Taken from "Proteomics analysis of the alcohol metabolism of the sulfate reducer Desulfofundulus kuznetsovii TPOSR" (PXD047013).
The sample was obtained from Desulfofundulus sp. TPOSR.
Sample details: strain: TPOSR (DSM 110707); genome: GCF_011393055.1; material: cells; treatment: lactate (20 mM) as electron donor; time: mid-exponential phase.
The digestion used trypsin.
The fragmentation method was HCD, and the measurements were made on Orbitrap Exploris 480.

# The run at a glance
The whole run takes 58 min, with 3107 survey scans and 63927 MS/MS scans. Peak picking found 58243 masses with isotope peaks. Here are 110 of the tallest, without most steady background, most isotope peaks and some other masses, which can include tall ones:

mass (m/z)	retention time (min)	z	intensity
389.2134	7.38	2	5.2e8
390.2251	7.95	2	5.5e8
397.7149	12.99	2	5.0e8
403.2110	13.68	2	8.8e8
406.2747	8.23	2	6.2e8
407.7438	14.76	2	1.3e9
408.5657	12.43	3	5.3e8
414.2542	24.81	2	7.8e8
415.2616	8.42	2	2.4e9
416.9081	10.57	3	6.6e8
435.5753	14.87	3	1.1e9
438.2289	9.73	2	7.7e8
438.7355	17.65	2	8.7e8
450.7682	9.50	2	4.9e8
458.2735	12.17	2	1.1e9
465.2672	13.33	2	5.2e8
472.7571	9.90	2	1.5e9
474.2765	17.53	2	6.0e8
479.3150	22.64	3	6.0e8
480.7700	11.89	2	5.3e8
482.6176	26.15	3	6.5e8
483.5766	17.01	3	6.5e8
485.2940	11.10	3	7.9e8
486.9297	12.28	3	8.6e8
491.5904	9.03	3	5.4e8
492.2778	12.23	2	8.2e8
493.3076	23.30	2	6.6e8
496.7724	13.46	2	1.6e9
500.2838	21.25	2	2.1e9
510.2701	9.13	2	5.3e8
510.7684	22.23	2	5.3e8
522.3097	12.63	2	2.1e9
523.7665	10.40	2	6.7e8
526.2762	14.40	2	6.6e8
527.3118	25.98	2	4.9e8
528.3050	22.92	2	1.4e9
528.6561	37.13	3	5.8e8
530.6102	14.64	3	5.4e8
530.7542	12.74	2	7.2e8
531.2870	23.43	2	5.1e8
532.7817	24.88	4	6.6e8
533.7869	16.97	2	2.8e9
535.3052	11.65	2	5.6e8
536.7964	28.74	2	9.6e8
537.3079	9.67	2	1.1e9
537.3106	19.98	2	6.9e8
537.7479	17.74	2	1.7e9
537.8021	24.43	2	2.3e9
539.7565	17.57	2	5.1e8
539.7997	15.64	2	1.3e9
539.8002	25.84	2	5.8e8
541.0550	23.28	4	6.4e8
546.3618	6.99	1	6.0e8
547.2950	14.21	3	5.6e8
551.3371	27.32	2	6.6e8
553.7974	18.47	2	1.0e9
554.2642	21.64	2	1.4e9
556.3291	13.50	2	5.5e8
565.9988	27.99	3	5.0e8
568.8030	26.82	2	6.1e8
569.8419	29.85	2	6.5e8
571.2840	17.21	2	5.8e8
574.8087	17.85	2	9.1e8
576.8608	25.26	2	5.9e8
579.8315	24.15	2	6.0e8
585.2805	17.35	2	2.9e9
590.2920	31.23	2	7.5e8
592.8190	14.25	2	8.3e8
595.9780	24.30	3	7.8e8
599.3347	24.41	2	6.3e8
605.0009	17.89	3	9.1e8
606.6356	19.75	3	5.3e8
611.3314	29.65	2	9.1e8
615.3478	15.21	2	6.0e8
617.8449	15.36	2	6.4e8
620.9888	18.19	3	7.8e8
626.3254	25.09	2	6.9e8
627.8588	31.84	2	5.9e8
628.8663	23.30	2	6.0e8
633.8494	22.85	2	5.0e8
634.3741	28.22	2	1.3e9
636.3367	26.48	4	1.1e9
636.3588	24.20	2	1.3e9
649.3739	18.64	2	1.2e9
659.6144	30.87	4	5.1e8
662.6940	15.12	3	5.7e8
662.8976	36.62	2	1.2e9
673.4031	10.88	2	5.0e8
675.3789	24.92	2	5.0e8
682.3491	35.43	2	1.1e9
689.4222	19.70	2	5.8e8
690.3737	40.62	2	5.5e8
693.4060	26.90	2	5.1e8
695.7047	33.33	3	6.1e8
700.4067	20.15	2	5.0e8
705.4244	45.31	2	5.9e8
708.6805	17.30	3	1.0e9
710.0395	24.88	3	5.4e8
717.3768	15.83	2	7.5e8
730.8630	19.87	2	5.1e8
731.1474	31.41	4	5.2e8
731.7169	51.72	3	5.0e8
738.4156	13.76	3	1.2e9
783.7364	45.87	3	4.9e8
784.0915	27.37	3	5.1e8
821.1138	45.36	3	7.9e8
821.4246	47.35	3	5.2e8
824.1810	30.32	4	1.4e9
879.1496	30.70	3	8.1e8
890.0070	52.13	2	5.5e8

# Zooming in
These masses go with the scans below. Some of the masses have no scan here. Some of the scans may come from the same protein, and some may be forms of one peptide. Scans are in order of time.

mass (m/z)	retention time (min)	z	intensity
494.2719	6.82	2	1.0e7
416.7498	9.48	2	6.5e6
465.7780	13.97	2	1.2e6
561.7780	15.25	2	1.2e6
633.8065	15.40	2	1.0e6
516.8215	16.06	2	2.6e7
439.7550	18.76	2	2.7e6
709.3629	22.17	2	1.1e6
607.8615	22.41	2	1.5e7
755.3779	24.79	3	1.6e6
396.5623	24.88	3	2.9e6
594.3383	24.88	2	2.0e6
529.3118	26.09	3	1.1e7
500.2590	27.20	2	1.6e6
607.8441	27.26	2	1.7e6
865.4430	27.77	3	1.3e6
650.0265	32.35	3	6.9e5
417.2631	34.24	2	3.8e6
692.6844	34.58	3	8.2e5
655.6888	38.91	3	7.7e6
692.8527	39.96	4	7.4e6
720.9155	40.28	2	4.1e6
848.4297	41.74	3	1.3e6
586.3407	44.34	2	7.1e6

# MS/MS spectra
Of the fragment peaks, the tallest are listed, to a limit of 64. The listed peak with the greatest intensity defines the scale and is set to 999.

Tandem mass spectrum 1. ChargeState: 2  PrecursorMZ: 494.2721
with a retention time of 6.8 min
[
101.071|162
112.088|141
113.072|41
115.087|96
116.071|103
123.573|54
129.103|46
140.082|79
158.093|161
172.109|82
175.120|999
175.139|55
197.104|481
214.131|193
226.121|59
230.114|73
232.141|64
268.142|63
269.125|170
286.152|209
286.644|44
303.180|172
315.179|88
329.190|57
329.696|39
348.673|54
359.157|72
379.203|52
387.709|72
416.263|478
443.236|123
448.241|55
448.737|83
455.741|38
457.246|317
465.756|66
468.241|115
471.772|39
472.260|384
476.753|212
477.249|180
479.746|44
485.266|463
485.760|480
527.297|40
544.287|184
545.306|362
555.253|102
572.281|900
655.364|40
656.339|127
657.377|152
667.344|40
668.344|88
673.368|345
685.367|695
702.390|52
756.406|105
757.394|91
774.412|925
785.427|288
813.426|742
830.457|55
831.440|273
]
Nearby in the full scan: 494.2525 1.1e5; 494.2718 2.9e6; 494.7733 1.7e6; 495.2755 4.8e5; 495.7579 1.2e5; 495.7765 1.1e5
Match: GRTQEIQR (almost certain, 99%)
Ion assignments: y1 at 175.120, y2 at 303.180, y3 at 416.263, y4 at 545.306, y5 at 673.368, y6 at 774.412, y6^2+ at 387.709, b2 at 214.131, b3 at 315.179, b4 at 443.236, b5 at 572.281, b5^2+ at 286.644, b6 at 685.367, b7 at 813.426, y1-NH3 at 158.093, y2-NH3 at 286.152, y4-H2O at 527.297, y5-NH3 at 656.339, y6-H2O at 756.406, y6-NH3 at 757.394, y7-NH3^2+ at 457.246, b2-NH3 at 197.104, b5-NH3 at 555.253, b6-NH3 at 668.344, a5 at 544.287, a7 at 785.427, p-H2O^2+ at 485.266, p-NH3^2+ at 485.760, int(TQ) at 230.114, int(TQE) at 359.157, immonium Q at 101.071, immonium R-NH3 at 112.088

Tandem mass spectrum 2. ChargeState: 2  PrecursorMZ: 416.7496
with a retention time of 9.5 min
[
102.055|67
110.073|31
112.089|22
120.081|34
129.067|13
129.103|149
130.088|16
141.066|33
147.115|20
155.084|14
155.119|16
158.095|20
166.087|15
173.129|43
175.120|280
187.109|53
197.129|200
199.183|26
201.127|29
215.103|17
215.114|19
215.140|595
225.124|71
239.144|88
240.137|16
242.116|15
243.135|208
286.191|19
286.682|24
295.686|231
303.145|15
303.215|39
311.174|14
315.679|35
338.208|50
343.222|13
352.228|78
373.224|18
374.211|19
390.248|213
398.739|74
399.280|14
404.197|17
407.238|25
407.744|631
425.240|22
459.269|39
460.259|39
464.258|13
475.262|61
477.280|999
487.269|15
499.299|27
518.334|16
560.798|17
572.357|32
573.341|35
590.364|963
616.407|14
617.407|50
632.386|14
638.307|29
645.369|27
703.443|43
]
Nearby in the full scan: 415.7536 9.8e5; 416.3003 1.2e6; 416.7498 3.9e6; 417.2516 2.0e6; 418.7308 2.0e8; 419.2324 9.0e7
Match: ELLSSKR (almost certain, 99%)
Ion assignments: y1 at 175.120, y2 at 303.215, y3 at 390.248, y4 at 477.280, y4^2+ at 239.144, y5 at 590.364, y5^2+ at 295.686, y6 at 703.443, y6^2+ at 352.228, b2 at 243.135, y1-NH3 at 158.095, y2-NH3 at 286.191, y3-NH3 at 373.224, y4-H2O at 459.269, y5-H2O at 572.357, y5-NH3 at 573.341, y5-H2O^2+ at 286.682, y6-H2O^2+ at 343.222, b2-H2O at 225.124, b3-H2O at 338.208, b4-H2O at 425.240, a1 at 102.055, a2 at 215.140, p-H2O^2+ at 407.744

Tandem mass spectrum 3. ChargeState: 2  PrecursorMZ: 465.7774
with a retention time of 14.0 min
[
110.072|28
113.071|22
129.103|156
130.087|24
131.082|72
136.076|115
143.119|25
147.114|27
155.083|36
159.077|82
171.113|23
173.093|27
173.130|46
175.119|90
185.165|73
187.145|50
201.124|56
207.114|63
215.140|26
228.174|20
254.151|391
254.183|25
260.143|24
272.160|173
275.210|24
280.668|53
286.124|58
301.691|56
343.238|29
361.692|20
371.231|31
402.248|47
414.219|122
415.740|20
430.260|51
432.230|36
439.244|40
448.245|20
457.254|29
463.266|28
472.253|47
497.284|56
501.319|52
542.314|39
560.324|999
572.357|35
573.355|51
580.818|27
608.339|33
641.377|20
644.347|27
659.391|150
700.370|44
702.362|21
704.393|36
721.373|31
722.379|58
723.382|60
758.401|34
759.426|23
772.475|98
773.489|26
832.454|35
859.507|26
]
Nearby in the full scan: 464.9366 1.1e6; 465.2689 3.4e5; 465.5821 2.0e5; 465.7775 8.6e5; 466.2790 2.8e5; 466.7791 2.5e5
Match: ASLVPGMKK (almost certain, 99%)
Ion assignments: y1 at 147.114, y2 at 275.210, y4 at 463.266, y5 at 560.324, y5^2+ at 280.668, y6 at 659.391, y7 at 772.475, y8 at 859.507, y8^2+ at 430.260, b2 at 159.077, b3 at 272.160, b4 at 371.231, y1-H2O at 129.103, y1-NH3 at 130.087, b3-H2O at 254.151, a2 at 131.082, a4 at 343.238, p-NH3^2+ at 457.254, int(PG) at 155.083, int(SL-CO) at 173.130, int(SL) at 201.124, int(MK) at 260.143, int(PGM) at 286.124, int(PGMK) at 414.219

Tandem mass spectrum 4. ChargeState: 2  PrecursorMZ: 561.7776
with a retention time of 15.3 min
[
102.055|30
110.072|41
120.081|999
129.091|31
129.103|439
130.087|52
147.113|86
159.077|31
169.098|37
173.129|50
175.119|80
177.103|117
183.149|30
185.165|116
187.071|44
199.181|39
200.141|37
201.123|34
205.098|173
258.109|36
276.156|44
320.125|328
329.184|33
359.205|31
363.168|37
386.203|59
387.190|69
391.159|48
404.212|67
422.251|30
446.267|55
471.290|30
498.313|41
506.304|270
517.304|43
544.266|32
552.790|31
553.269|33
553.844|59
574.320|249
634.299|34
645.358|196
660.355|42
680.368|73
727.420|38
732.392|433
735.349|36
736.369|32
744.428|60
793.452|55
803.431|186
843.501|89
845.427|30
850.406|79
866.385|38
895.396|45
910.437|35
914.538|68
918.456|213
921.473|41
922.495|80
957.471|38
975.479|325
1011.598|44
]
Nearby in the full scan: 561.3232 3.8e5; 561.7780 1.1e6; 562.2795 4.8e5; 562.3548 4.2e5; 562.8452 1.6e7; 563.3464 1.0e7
Match: FGDASAGLQQ[Deamidated]K (almost certain, 98%)
Ion assignments: y1 at 147.113, y2 at 276.156, y3 at 404.212, y4 at 517.304, y5 at 574.320, y6 at 645.358, y7 at 732.392, y8 at 803.431, y9 at 918.456, y10 at 975.479, b2 at 205.098, b3 at 320.125, b4 at 391.159, y1-H2O at 129.103, y1-NH3 at 130.087, y3-H2O at 386.203, y3-NH3 at 387.190, y10-H2O at 957.471, a2 at 177.103, a4 at 363.168, p-NH3^2+ at 553.269, int(AS) at 159.077, int(DA) at 187.071, int(QQ[Deamidated]) at 258.109, int(SAGL) at 329.184, immonium F at 120.081

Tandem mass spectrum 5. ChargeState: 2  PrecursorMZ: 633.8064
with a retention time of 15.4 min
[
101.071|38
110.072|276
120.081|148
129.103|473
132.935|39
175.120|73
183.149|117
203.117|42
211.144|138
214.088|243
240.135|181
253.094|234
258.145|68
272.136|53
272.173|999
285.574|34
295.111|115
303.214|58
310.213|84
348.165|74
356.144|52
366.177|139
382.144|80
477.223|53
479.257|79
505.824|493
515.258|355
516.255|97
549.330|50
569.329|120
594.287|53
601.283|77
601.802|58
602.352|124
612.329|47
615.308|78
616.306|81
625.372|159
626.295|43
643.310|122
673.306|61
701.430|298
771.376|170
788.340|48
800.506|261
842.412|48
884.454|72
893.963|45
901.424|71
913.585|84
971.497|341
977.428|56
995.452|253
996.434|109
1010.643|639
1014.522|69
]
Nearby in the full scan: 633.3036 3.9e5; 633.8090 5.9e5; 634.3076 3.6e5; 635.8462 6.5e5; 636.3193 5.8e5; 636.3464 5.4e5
Match: HDILDNTADPR (highly likely, 90%)
Ion assignments: y1 at 175.120, y2 at 272.173, y7 at 788.340, y8 at 901.424, y9 at 1014.522, b2 at 253.094, b3 at 366.177, b4 at 479.257, b5 at 594.287, b9 at 995.452, b3-H2O at 348.165, b9-H2O at 977.428, immonium H at 110.072

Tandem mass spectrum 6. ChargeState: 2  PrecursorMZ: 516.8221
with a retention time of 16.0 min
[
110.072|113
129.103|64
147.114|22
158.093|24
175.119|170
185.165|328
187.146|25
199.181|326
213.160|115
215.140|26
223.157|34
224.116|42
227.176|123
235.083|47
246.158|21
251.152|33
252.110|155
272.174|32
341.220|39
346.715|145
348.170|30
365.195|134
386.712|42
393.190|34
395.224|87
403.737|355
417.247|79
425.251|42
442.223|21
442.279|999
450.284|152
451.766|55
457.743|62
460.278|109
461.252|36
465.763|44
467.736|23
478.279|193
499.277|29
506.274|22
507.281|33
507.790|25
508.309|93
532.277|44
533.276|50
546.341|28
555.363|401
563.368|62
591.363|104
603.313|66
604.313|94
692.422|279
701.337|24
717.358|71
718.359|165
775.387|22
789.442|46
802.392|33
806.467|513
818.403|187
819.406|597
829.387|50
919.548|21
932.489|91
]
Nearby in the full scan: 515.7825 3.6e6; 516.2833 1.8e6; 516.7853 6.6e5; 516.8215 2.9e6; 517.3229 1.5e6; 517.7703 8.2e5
Match: LINHIPVAR (almost certain, 99%)
Ion assignments: y1 at 175.119, y2 at 246.158, y4 at 442.279, y5 at 555.363, y6 at 692.422, y6^2+ at 346.715, y7 at 806.467, y7^2+ at 403.737, y8 at 919.548, y8^2+ at 460.278, b2 at 227.176, b3 at 341.220, b4 at 478.279, b5 at 591.363, y1-NH3 at 158.093, y4-NH3 at 425.251, y7-NH3 at 789.442, y7-NH3^2+ at 395.224, y8-NH3^2+ at 451.766, b4-NH3 at 461.252, a2 at 199.181, a4 at 450.284, a5 at 563.368, p-NH3^2+ at 508.309, int(HI-CO) at 223.157, int(NH-CO) at 224.116, int(HI) at 251.152, int(NH) at 252.110, int(INH) at 365.195, immonium H at 110.072
Probable second peptide in the scan: VLTNADLER [z=2] - b2 at 213.160, y3 at 417.247, y4 at 532.277, y5 at 603.313, y6 at 717.358, y7 at 818.403

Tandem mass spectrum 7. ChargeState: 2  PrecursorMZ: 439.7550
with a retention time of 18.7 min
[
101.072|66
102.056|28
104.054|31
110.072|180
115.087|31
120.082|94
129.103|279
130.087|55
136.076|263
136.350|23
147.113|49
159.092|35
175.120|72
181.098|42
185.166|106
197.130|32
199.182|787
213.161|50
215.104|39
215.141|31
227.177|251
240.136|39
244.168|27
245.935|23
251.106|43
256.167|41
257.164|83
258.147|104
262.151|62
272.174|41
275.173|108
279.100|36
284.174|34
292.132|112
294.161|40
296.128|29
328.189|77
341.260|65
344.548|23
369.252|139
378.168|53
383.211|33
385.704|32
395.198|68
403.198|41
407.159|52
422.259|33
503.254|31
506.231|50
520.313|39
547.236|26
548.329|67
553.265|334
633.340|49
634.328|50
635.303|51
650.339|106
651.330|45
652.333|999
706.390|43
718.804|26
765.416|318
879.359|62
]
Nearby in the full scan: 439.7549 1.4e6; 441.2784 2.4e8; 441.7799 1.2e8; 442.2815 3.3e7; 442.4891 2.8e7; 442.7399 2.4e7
Match: LLVDYQK (more likely than not, 75%)
Ion assignments: y1 at 147.113, y2 at 275.173, y4 at 553.265, y5 at 652.333, y6 at 765.416, y6^2+ at 383.211, b2 at 227.177, y1-H2O at 129.103, y1-NH3 at 130.087, y2-H2O at 257.164, y2-NH3 at 258.147, y5-H2O at 634.328, y5-NH3 at 635.303, a2 at 199.182, int(LV-CO) at 185.166, int(LV) at 213.161, int(VD) at 215.104, int(DY-CO) at 251.106, int(DY) at 279.100, int(YQ) at 292.132, int(LVD) at 328.189, int(VDY) at 378.168, int(DYQ) at 407.159, immonium Q at 101.072, immonium Y at 136.076

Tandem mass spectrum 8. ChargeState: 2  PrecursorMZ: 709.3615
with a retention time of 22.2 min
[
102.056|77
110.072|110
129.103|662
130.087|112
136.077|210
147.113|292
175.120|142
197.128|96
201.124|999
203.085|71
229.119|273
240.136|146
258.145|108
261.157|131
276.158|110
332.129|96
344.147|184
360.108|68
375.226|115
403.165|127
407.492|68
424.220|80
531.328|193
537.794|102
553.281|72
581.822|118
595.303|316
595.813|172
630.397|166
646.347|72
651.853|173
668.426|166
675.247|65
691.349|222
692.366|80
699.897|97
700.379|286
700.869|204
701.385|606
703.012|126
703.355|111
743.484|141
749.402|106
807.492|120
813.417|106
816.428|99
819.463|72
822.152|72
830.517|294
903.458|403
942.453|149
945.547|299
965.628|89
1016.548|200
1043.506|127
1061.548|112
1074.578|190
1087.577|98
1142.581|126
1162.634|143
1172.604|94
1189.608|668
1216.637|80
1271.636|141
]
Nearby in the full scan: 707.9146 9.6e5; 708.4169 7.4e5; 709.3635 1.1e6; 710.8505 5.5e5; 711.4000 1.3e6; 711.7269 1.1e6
Match: DIDEDSLVRVEK (highly likely, 90%)
Ion assignments: y1 at 147.113, y2 at 276.158, y3 at 375.226, y4 at 531.328, y5 at 630.397, y6 at 743.484, y7 at 830.517, y8 at 945.547, y9 at 1074.578, y9^2+ at 537.794, y10 at 1189.608, y10^2+ at 595.303, y11^2+ at 651.853, b2 at 229.119, b3 at 344.147, b6 at 675.247, b9 at 1043.506, b10 at 1142.581, b11 at 1271.636, y1-H2O at 129.103, y1-NH3 at 130.087, y2-H2O at 258.145, y10-NH3 at 1172.604, a2 at 201.124, int(DED) at 360.108, immonium E at 102.056

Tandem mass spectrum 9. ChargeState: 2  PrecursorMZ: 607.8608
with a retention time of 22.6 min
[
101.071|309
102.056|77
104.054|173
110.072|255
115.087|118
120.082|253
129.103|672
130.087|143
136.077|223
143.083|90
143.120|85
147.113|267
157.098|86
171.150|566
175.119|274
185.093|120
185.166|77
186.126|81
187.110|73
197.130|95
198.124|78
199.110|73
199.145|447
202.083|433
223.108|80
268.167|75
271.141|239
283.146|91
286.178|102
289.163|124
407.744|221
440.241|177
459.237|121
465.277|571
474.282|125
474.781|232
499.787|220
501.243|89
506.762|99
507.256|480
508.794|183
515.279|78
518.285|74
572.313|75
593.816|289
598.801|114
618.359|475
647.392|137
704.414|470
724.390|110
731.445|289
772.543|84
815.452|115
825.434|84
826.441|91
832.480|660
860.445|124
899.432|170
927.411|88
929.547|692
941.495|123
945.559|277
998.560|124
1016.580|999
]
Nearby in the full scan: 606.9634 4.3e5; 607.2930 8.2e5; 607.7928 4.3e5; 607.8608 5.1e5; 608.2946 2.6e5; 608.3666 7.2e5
Match: VVSPTLTQTLR (almost certain, 99%)
Ion assignments: y1 at 175.119, y5 at 618.359, y6 at 731.445, y8 at 929.547, y8^2+ at 465.277, y9 at 1016.580, y9^2+ at 508.794, b2 at 199.145, b3 at 286.178, y7-H2O^2+ at 407.744, y9-H2O at 998.560, y9-H2O^2+ at 499.787, b3-H2O at 268.167, a2 at 171.150, int(SP-CO) at 157.098, int(SP) at 185.093, int(VS) at 187.110, int(PT) at 199.110, immonium Q at 101.071

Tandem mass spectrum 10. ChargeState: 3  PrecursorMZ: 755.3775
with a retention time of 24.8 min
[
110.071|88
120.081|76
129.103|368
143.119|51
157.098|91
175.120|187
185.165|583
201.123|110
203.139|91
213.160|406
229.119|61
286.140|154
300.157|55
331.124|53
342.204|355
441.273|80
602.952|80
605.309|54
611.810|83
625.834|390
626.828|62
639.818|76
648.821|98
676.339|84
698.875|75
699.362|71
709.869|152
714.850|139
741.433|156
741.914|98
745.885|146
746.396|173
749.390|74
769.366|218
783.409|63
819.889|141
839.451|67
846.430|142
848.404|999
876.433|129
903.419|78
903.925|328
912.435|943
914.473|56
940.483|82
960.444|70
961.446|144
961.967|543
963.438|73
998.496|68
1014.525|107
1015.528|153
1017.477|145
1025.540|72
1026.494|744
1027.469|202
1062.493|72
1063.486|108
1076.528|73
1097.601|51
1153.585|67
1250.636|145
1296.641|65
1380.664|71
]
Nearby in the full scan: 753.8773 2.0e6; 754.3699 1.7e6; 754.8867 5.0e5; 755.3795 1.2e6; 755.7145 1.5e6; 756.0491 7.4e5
Match: LVEVQGTGEEASFTREELNR (highly likely, 90%)
Ion assignments: y1 at 175.120, y10^2+ at 611.810, y11^2+ at 676.339, y13^2+ at 769.366, y14^2+ at 819.889, y15^2+ at 848.404, y16^2+ at 912.435, y17^2+ at 961.967, y18^2+ at 1026.494, b2 at 213.160, b3 at 342.204, b4 at 441.273, y16-H2O^2+ at 903.419, y16-NH3^2+ at 903.925, y18-H2O^2+ at 1017.477, a2 at 185.165, int(VE-CO) at 201.123, int(VE) at 229.119, immonium F at 120.081

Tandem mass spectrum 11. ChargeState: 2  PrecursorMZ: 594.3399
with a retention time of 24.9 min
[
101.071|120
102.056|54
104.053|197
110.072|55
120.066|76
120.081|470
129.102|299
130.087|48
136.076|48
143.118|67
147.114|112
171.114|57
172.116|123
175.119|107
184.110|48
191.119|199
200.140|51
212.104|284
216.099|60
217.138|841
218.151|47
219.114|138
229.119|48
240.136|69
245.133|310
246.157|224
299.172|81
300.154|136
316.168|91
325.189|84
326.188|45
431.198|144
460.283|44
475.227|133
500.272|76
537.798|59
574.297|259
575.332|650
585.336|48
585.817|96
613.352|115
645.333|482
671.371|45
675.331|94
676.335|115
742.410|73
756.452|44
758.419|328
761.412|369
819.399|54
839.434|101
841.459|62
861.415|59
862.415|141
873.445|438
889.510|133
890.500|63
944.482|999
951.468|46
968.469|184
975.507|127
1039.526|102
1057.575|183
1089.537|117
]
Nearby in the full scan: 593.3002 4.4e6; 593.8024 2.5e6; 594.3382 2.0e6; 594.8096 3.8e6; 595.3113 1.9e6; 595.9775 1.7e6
Match: LGQKWPGVFR (almost certain, 99%)
Ion assignments: y1 at 175.119, y5 at 575.332, y6 at 761.412, y7 at 889.510, y9^2+ at 537.798, b2 at 171.114, b3 at 299.172, b5 at 613.352, a2 at 143.118, p-H2O^2+ at 585.336, immonium Q at 101.071, immonium F at 120.081
Probable second peptide in the scan: MLADLAVNDAR [z=2] - b2 at 245.133, y2 at 246.157, b3 at 316.168, b4 at 431.198, y4 at 475.227, y5 at 574.297, y6 at 645.333, y7 at 758.419, y8 at 873.445, y9 at 944.482

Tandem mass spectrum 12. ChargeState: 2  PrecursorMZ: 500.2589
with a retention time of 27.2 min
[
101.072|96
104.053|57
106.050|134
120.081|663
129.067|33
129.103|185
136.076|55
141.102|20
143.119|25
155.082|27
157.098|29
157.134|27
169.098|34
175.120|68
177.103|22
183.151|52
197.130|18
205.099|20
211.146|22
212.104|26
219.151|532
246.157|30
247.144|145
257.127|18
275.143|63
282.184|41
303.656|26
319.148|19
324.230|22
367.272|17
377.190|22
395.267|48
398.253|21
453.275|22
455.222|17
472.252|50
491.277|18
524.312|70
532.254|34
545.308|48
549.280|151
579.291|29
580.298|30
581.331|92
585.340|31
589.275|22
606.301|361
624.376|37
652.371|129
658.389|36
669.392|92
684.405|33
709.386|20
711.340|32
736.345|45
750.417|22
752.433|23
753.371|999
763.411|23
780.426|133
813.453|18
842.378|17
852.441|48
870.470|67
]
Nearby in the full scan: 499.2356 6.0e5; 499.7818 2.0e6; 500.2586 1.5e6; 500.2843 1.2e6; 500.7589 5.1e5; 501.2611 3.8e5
Match: FVFGPNYR (almost certain, 99%)
Ion assignments: y1 at 175.120, y4 at 549.280, y4^2+ at 275.143, y5 at 606.301, y5^2+ at 303.656, y6 at 753.371, y6^2+ at 377.190, y7 at 852.441, b2 at 247.144, y4-NH3 at 532.254, y5-NH3 at 589.275, y6-NH3 at 736.345, a2 at 219.151, int(GP) at 155.082, int(FG-CO) at 177.103, int(FG) at 205.099, int(PN) at 212.104, immonium F at 120.081, immonium Y at 136.076

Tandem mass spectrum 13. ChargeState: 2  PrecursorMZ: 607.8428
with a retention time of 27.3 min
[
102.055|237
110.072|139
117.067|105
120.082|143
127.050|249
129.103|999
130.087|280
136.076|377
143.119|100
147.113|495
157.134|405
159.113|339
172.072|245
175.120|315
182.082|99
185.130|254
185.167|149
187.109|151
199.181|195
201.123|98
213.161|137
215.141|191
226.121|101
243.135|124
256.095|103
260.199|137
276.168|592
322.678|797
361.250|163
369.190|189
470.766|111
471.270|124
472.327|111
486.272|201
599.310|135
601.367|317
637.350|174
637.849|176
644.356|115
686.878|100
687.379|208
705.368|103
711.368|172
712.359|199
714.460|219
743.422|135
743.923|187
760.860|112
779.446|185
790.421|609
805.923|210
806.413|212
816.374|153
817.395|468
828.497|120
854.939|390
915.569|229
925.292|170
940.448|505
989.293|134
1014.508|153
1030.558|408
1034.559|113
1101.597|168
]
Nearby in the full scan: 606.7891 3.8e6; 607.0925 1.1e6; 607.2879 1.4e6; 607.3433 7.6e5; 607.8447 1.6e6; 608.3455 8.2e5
Match: LADSNLELIAR (almost certain, 99%)
Ion assignments: y1 at 175.120, y4 at 472.327, y5 at 601.367, y6 at 714.460, y7 at 828.497, y9 at 1030.558, y10 at 1101.597, b2 at 185.130, a2 at 157.134, immonium E at 102.055

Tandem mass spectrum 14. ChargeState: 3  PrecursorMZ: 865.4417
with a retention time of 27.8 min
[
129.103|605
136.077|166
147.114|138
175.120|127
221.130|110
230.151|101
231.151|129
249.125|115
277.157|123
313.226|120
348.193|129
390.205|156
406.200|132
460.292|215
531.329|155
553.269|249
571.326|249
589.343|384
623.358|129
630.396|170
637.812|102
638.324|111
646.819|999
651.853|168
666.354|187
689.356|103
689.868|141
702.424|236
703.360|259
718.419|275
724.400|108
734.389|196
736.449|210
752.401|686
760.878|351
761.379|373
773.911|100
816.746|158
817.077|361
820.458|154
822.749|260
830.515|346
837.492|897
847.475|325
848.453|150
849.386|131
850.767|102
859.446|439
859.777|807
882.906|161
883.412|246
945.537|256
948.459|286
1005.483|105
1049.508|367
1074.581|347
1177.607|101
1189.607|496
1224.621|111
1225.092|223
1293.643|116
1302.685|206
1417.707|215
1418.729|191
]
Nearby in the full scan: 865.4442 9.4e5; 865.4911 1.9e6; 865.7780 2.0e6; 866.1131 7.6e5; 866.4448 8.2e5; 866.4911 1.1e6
Against scan 8, this peptide measures about 1176.59 Da heavier. Shared peaks include that scan's y1, y4, y5, y7, y8, y9, y10 and y11^2+.
Match: TFVREEWTKDIDEDSLVRVEK (almost certain, 99%)
Ion assignments: y1 at 147.114, y4 at 531.329, y5 at 630.396, y7 at 830.515, y8 at 945.537, y9 at 1074.581, y10 at 1189.607, y11 at 1302.685, y11^2+ at 651.853, y12 at 1417.707, b2 at 249.125, b3 at 348.193, b7 at 948.459, b8 at 1049.508, b9 at 1177.607, b10^2+ at 646.819, b11^2+ at 703.360, b12^2+ at 760.878, b14^2+ at 882.906, b20^2+ at 1224.621, y1-H2O at 129.103, b10-H2O^2+ at 637.812, a2 at 221.130, p-H2O^3+ at 859.446, p-NH3^3+ at 859.777, int(TK) at 230.151, b12^2+ M+1 at 761.379, b14^2+ M+1 at 883.412

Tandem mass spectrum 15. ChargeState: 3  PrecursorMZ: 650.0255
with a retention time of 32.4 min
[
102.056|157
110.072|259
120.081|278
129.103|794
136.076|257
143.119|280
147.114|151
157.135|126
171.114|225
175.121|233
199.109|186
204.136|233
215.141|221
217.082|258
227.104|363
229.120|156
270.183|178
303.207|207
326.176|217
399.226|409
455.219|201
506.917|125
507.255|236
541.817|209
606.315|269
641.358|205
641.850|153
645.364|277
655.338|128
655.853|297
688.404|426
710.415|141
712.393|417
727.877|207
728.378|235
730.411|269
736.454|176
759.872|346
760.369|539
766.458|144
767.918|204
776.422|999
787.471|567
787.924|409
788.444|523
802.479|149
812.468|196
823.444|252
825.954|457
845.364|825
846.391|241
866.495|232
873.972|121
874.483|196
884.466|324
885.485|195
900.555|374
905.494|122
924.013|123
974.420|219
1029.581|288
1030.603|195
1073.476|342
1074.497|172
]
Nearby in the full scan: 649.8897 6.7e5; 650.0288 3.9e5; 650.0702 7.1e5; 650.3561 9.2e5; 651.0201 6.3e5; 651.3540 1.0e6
Match: TDEAIEVLHKAIELNPR (highly likely, 90%)
Ion assignments: y1 at 175.121, y7 at 812.468, y13^2+ at 766.458, y15^2+ at 866.495, y16^2+ at 924.013, b2 at 217.082, immonium E at 102.056, immonium H at 110.072

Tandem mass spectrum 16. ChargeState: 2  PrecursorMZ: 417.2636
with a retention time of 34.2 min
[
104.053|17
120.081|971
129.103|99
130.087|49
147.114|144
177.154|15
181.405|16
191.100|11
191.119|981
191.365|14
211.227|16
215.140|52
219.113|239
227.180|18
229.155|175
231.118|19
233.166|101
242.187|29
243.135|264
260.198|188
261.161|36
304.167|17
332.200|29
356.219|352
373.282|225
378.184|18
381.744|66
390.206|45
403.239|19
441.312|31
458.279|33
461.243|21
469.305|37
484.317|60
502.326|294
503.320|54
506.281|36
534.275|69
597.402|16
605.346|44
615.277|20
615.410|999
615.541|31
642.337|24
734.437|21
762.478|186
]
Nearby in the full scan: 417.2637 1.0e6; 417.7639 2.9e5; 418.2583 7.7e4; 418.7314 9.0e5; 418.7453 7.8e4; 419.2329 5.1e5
Match: AFLELLK (almost certain, 99%)
Ion assignments: y1 at 147.114, y2 at 260.198, y3 at 373.282, y4 at 502.326, y5 at 615.410, y6 at 762.478, y6^2+ at 381.744, b2 at 219.113, b3 at 332.200, b4 at 461.243, y1-H2O at 129.103, y1-NH3 at 130.087, y2-H2O at 242.187, y4-H2O at 484.317, y5-H2O at 597.402, a2 at 191.119, int(LE-CO) at 215.140, int(FL-CO) at 233.166, int(LE) at 243.135, int(FL) at 261.161, int(LEL) at 356.219, int(FLE) at 390.206, int(LELL) at 469.305, immonium F at 120.081

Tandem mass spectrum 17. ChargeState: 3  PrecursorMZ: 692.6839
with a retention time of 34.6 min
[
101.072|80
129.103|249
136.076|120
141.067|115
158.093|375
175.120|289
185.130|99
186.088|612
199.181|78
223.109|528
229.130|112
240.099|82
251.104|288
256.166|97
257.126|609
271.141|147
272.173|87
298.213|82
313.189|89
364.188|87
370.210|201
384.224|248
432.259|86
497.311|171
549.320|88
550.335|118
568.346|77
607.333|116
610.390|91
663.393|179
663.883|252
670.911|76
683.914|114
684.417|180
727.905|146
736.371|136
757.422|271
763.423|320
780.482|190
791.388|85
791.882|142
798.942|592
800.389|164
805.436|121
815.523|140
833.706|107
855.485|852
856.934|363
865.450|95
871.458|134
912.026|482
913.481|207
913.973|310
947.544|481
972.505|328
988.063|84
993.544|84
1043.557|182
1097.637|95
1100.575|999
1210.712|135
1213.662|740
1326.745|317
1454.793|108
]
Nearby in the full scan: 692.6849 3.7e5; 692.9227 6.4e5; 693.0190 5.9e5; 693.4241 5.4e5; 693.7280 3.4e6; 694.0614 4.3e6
Match: SYILQDFSEKEADIVYR (almost certain, 99%)
Ion assignments: y1 at 175.120, y4 at 550.335, y7 at 865.450, y8 at 993.544, y12^2+ at 736.371, y13^2+ at 800.389, y14^2+ at 856.934, y15^2+ at 913.481, b2 at 251.104, b3 at 364.188, y1-NH3 at 158.093, y13-H2O^2+ at 791.388, y13-NH3^2+ at 791.882, a2 at 223.109, immonium Q at 101.072, immonium Y at 136.076

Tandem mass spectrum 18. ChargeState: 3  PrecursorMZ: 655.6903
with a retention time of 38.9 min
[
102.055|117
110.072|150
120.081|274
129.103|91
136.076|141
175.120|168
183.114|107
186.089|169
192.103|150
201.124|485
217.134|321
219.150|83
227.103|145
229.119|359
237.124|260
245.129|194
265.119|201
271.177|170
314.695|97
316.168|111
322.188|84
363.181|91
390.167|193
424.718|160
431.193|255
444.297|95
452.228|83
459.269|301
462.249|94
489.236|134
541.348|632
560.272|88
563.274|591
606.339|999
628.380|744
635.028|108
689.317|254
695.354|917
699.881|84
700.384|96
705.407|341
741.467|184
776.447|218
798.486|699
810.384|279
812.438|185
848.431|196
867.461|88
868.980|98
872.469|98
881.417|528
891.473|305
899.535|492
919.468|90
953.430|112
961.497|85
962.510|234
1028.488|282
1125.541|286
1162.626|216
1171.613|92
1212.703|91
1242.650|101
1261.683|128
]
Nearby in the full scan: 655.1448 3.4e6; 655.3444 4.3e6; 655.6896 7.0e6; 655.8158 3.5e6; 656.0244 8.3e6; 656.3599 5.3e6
Match: EVLPQHVSLADAVFNLGR (almost certain, 99%)
Ion assignments: y1 at 175.120, y4 at 459.269, y5 at 606.339, y6 at 705.407, y7 at 776.447, y8 at 891.473, y9 at 962.510, y11 at 1162.626, y13^2+ at 699.881, y15^2+ at 812.438, y16^2+ at 868.980, b2 at 229.119, b16^2+ at 867.461, b8-H2O at 872.469, b11-H2O at 1171.613, b12-H2O at 1242.650, a1 at 102.055, a2 at 201.124, int(PQH) at 363.181, int(QHVS) at 452.228, int(PQHV) at 462.249, immonium H at 110.072, immonium F at 120.081, y13^2+ M+1 at 700.384
Probable second peptide in the scan: YTPEYVAEITGISPGVIR [z=3] - b2 at 265.119, y4 at 444.297, y5 at 541.348, y6 at 628.380, y7 at 741.467, y8 at 798.486, y9 at 899.535, b8 at 953.430, y12 at 1212.703

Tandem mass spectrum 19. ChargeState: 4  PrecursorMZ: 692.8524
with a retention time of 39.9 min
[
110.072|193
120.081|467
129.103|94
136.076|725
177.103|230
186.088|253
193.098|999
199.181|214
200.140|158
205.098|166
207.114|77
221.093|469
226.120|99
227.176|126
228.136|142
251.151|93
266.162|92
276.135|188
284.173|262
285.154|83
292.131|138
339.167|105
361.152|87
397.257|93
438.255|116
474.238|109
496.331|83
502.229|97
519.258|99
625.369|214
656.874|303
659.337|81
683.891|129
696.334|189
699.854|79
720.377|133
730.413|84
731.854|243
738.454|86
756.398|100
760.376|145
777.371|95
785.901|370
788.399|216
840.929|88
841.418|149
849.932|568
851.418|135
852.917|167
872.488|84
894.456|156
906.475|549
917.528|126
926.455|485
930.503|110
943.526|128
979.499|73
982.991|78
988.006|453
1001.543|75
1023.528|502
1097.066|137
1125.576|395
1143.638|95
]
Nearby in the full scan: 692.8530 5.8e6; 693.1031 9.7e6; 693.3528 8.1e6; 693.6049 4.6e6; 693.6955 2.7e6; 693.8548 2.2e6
Match: GYANLGFAYLQMEK[Formyl]TDEAIEVLHK (about even, 50%); alternatively GYANLGFAYLQMEKT[Formyl]DEAIEVLHK (less likely, 35%)
The doubt is over which residue is modified.
Ion assignments, taking the likeliest candidate: y2 at 284.173, y3 at 397.257, y4 at 496.331, y5 at 625.369, y6 at 738.454, y12^2+ at 720.377, y13^2+ at 785.901, y14^2+ at 849.932, y15^2+ at 906.475, y16^2+ at 988.006, y17^2+ at 1023.528, y18^2+ at 1097.066, y19^2+ at 1125.576, y20^3+ at 788.399, b2 at 221.093, b3 at 292.131, b5 at 519.258, y1-H2O at 129.103, y2-H2O at 266.162, y14-H2O^2+ at 840.929, y14-NH3^2+ at 841.418, y16-NH3^2+ at 979.499, b5-NH3 at 502.229, b8-NH3 at 777.371, a2 at 193.098, int(GF-CO) at 177.103, int(AN) at 186.088, int(NL-CO) at 200.140, int(GF) at 205.098, int(NL) at 228.136, int(LH) at 251.151, int(GFA) at 276.135, immonium H at 110.072, immonium F at 120.081, immonium Y at 136.076

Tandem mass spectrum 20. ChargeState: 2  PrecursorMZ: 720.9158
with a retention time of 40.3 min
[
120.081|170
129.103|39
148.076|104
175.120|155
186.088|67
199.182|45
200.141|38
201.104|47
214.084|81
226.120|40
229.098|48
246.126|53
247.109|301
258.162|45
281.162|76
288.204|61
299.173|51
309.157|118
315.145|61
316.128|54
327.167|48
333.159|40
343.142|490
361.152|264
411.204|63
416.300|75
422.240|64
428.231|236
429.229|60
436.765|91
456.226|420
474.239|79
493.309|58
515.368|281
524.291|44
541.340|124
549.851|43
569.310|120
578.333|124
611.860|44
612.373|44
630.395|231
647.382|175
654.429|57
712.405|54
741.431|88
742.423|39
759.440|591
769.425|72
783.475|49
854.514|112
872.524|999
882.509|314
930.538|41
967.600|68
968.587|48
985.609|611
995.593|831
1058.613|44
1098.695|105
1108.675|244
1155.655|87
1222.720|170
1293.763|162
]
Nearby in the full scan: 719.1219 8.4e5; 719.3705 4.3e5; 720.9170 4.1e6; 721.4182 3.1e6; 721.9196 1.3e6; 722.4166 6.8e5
Match: not identified

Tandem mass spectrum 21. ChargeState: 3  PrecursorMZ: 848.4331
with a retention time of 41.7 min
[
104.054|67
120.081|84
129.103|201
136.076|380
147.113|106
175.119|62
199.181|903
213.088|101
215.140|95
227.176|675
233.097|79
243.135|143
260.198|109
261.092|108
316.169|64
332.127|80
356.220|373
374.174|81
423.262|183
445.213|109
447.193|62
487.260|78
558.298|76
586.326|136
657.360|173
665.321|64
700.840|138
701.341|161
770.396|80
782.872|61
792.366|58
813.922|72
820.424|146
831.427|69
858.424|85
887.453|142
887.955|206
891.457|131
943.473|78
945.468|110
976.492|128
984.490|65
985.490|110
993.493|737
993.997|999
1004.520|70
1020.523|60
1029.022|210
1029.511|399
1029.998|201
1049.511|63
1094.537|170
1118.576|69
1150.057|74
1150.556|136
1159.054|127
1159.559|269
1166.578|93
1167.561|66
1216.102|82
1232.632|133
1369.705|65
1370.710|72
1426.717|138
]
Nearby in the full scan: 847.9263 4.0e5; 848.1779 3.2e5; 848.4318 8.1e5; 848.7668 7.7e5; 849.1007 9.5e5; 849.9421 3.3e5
Match: LLEMAPDFSLGHNNLAYAYYLK (almost certain, 99%)
Ion assignments: y1 at 147.113, y2 at 260.198, y3 at 423.262, y4 at 586.326, y5 at 657.360, y6 at 820.424, y7 at 891.457, y9 at 1118.576, y10 at 1232.632, y11 at 1369.705, y12 at 1426.717, y13^2+ at 770.396, y14^2+ at 813.922, y15^2+ at 887.453, y17^2+ at 993.493, y18^2+ at 1029.022, y19^2+ at 1094.537, y20^2+ at 1159.054, b2 at 227.176, b3 at 356.220, b4 at 487.260, b5 at 558.298, y1-H2O at 129.103, y17-H2O^2+ at 984.490, y20-H2O^2+ at 1150.057, y20-NH3^2+ at 1150.556, a2 at 199.181, int(PD) at 213.088, int(LE-CO) at 215.140, int(EM-CO) at 233.097, int(LE) at 243.135, int(EM) at 261.092, int(EMA) at 332.127, int(LEM) at 374.174, int(LEMA) at 445.213, immonium M at 104.054, immonium F at 120.081, immonium Y at 136.076, y15^2+ M+1 at 887.955, y17^2+ M+1 at 993.997, y20^2+ M+1 at 1159.559, y11 M+1 at 1370.710

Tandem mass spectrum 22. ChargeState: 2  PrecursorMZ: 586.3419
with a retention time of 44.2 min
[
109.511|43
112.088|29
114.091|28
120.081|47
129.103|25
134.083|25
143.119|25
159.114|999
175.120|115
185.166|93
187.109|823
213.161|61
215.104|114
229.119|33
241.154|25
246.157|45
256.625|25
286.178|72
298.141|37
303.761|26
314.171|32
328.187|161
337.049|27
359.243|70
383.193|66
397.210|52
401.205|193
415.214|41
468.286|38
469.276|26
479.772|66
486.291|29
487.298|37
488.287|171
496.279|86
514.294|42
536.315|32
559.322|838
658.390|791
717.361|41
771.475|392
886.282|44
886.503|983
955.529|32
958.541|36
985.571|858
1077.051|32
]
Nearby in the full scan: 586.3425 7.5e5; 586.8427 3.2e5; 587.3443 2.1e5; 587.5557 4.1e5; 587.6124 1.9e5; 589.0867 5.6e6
Match: SVVDLAVLGE[Methyl]R (more likely than not, 75%); alternatively SVVDLVALGE[Methyl]R (less likely, 10%)
The order of two neighbouring residues is in doubt.
Ion assignments, taking the likeliest candidate: y1 at 175.120, y4 at 488.287, y6 at 658.390, y7 at 771.475, y8 at 886.503, y9 at 985.571, b2 at 187.109, b3 at 286.178, b4 at 401.205, b5 at 514.294, b4-H2O at 383.193, b5-H2O at 496.279, a2 at 159.114, a5 at 486.291, int(VL-CO) at 185.166, int(VL) at 213.161, int(VD) at 215.104, int(DL) at 229.119, int(VVD) at 314.171, int(VDL) at 328.187, immonium R-NH3 at 112.088

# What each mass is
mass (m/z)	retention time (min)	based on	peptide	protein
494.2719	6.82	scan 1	GRTQEIQR	rph
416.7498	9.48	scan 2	ELLSSKR	Predicted transposase YdaD (A0A1M6MR81)
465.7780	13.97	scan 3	ASLVPGMKK	thrB
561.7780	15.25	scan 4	FGDASAGLQQ[Deamidated]K	Predicted transposase YdaD (A0A1M6MR81)
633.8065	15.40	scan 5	HDILDNTADPR	precorrin-2 dehydrogenase (A0A1M6L6T5)
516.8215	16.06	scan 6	LINHIPVAR	thrB
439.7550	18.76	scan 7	LLVDYQK (uncertain)	rph, if the peptide is right
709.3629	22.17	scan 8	DIDEDSLVRVEK	a variant or close relative of Predicted transposase YdaD (A0A1M6MR81)
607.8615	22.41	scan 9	VVSPTLTQTLR	precorrin-2 dehydrogenase (A0A1M6L6T5)
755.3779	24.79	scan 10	LVEVQGTGEEASFTREELNR	rph
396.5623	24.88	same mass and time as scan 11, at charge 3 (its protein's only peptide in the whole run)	LGQKWPGVFR	Uncharacterized protein (A0A1M6JF63) (rests on one peptide)
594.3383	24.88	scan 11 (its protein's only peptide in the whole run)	LGQKWPGVFR	Uncharacterized protein (A0A1M6JF63) (rests on one peptide)
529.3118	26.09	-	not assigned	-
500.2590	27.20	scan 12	FVFGPNYR	Amino acid/amide ABC transporter membrane protein 1, HAAT family (A0A1M6DJR1)
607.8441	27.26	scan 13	LADSNLELIAR	thrB
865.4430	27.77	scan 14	TFVREEWTKDIDEDSLVRVEK	a variant or close relative of Predicted transposase YdaD (A0A1M6MR81)
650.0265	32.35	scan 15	TDEAIEVLHKAIELNPR	Tetratricopeptide repeat-containing protein (A0A1M6DA09)
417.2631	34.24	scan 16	AFLELLK	Predicted transposase YdaD (A0A1M6MR81)
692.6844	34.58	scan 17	SYILQDFSEKEADIVYR	Predicted transposase YdaD (A0A1M6MR81)
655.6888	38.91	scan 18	EVLPQHVSLADAVFNLGR	thrB
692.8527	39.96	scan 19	GYANLGFAYLQMEK[Formyl]TDEAIEVLHK (site uncertain)	Tetratricopeptide repeat-containing protein (A0A1M6DA09)
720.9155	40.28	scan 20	not assigned	-
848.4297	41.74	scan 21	LLEMAPDFSLGHNNLAYAYYLK	Tetratricopeptide repeat-containing protein (A0A1M6DA09)
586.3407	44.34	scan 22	SVVDLAVLGE[Methyl]R (uncertain)	a variant or close relative of rph, if the peptide is right

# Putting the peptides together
- Scans 1 and 10: 2 peptides of Ribonuclease PH (rph, A0A1M6IZS8, Desulfofundulus thermosubterraneus). These scans cover residues 84-91 and 196-215 of its 261 residues. Scans 7 and 22 may belong here too.
- Scans 2, 4, 8, 14, 16 and 17: 6 peptides of Predicted transposase YdaD (SAMN02745219_03508, A0A1M6MR81, Desulfofundulus thermosubterraneus) or of its close relatives.
- Scans 3, 6, 13 and 18: 4 peptides of Homoserine kinase (thrB, A0A1M6MCP8, Desulfofundulus thermosubterraneus). These scans cover residues 81-89, 179-196, 226-234 and 259-269 of its 304 residues.
- Scans 5 and 9: 2 peptides of precorrin-2 dehydrogenase (SAMN02745219_03065, A0A1M6L6T5, Desulfofundulus thermosubterraneus). These scans cover residues 41-51 and 164-174 of its 215 residues.
- Scans 15, 19 and 21: 3 peptides of Tetratricopeptide repeat-containing protein (SAMN02745219_00875, A0A1M6DA09, Desulfofundulus thermosubterraneus). These scans cover residues 95-125 and 153-174 of its 208 residues.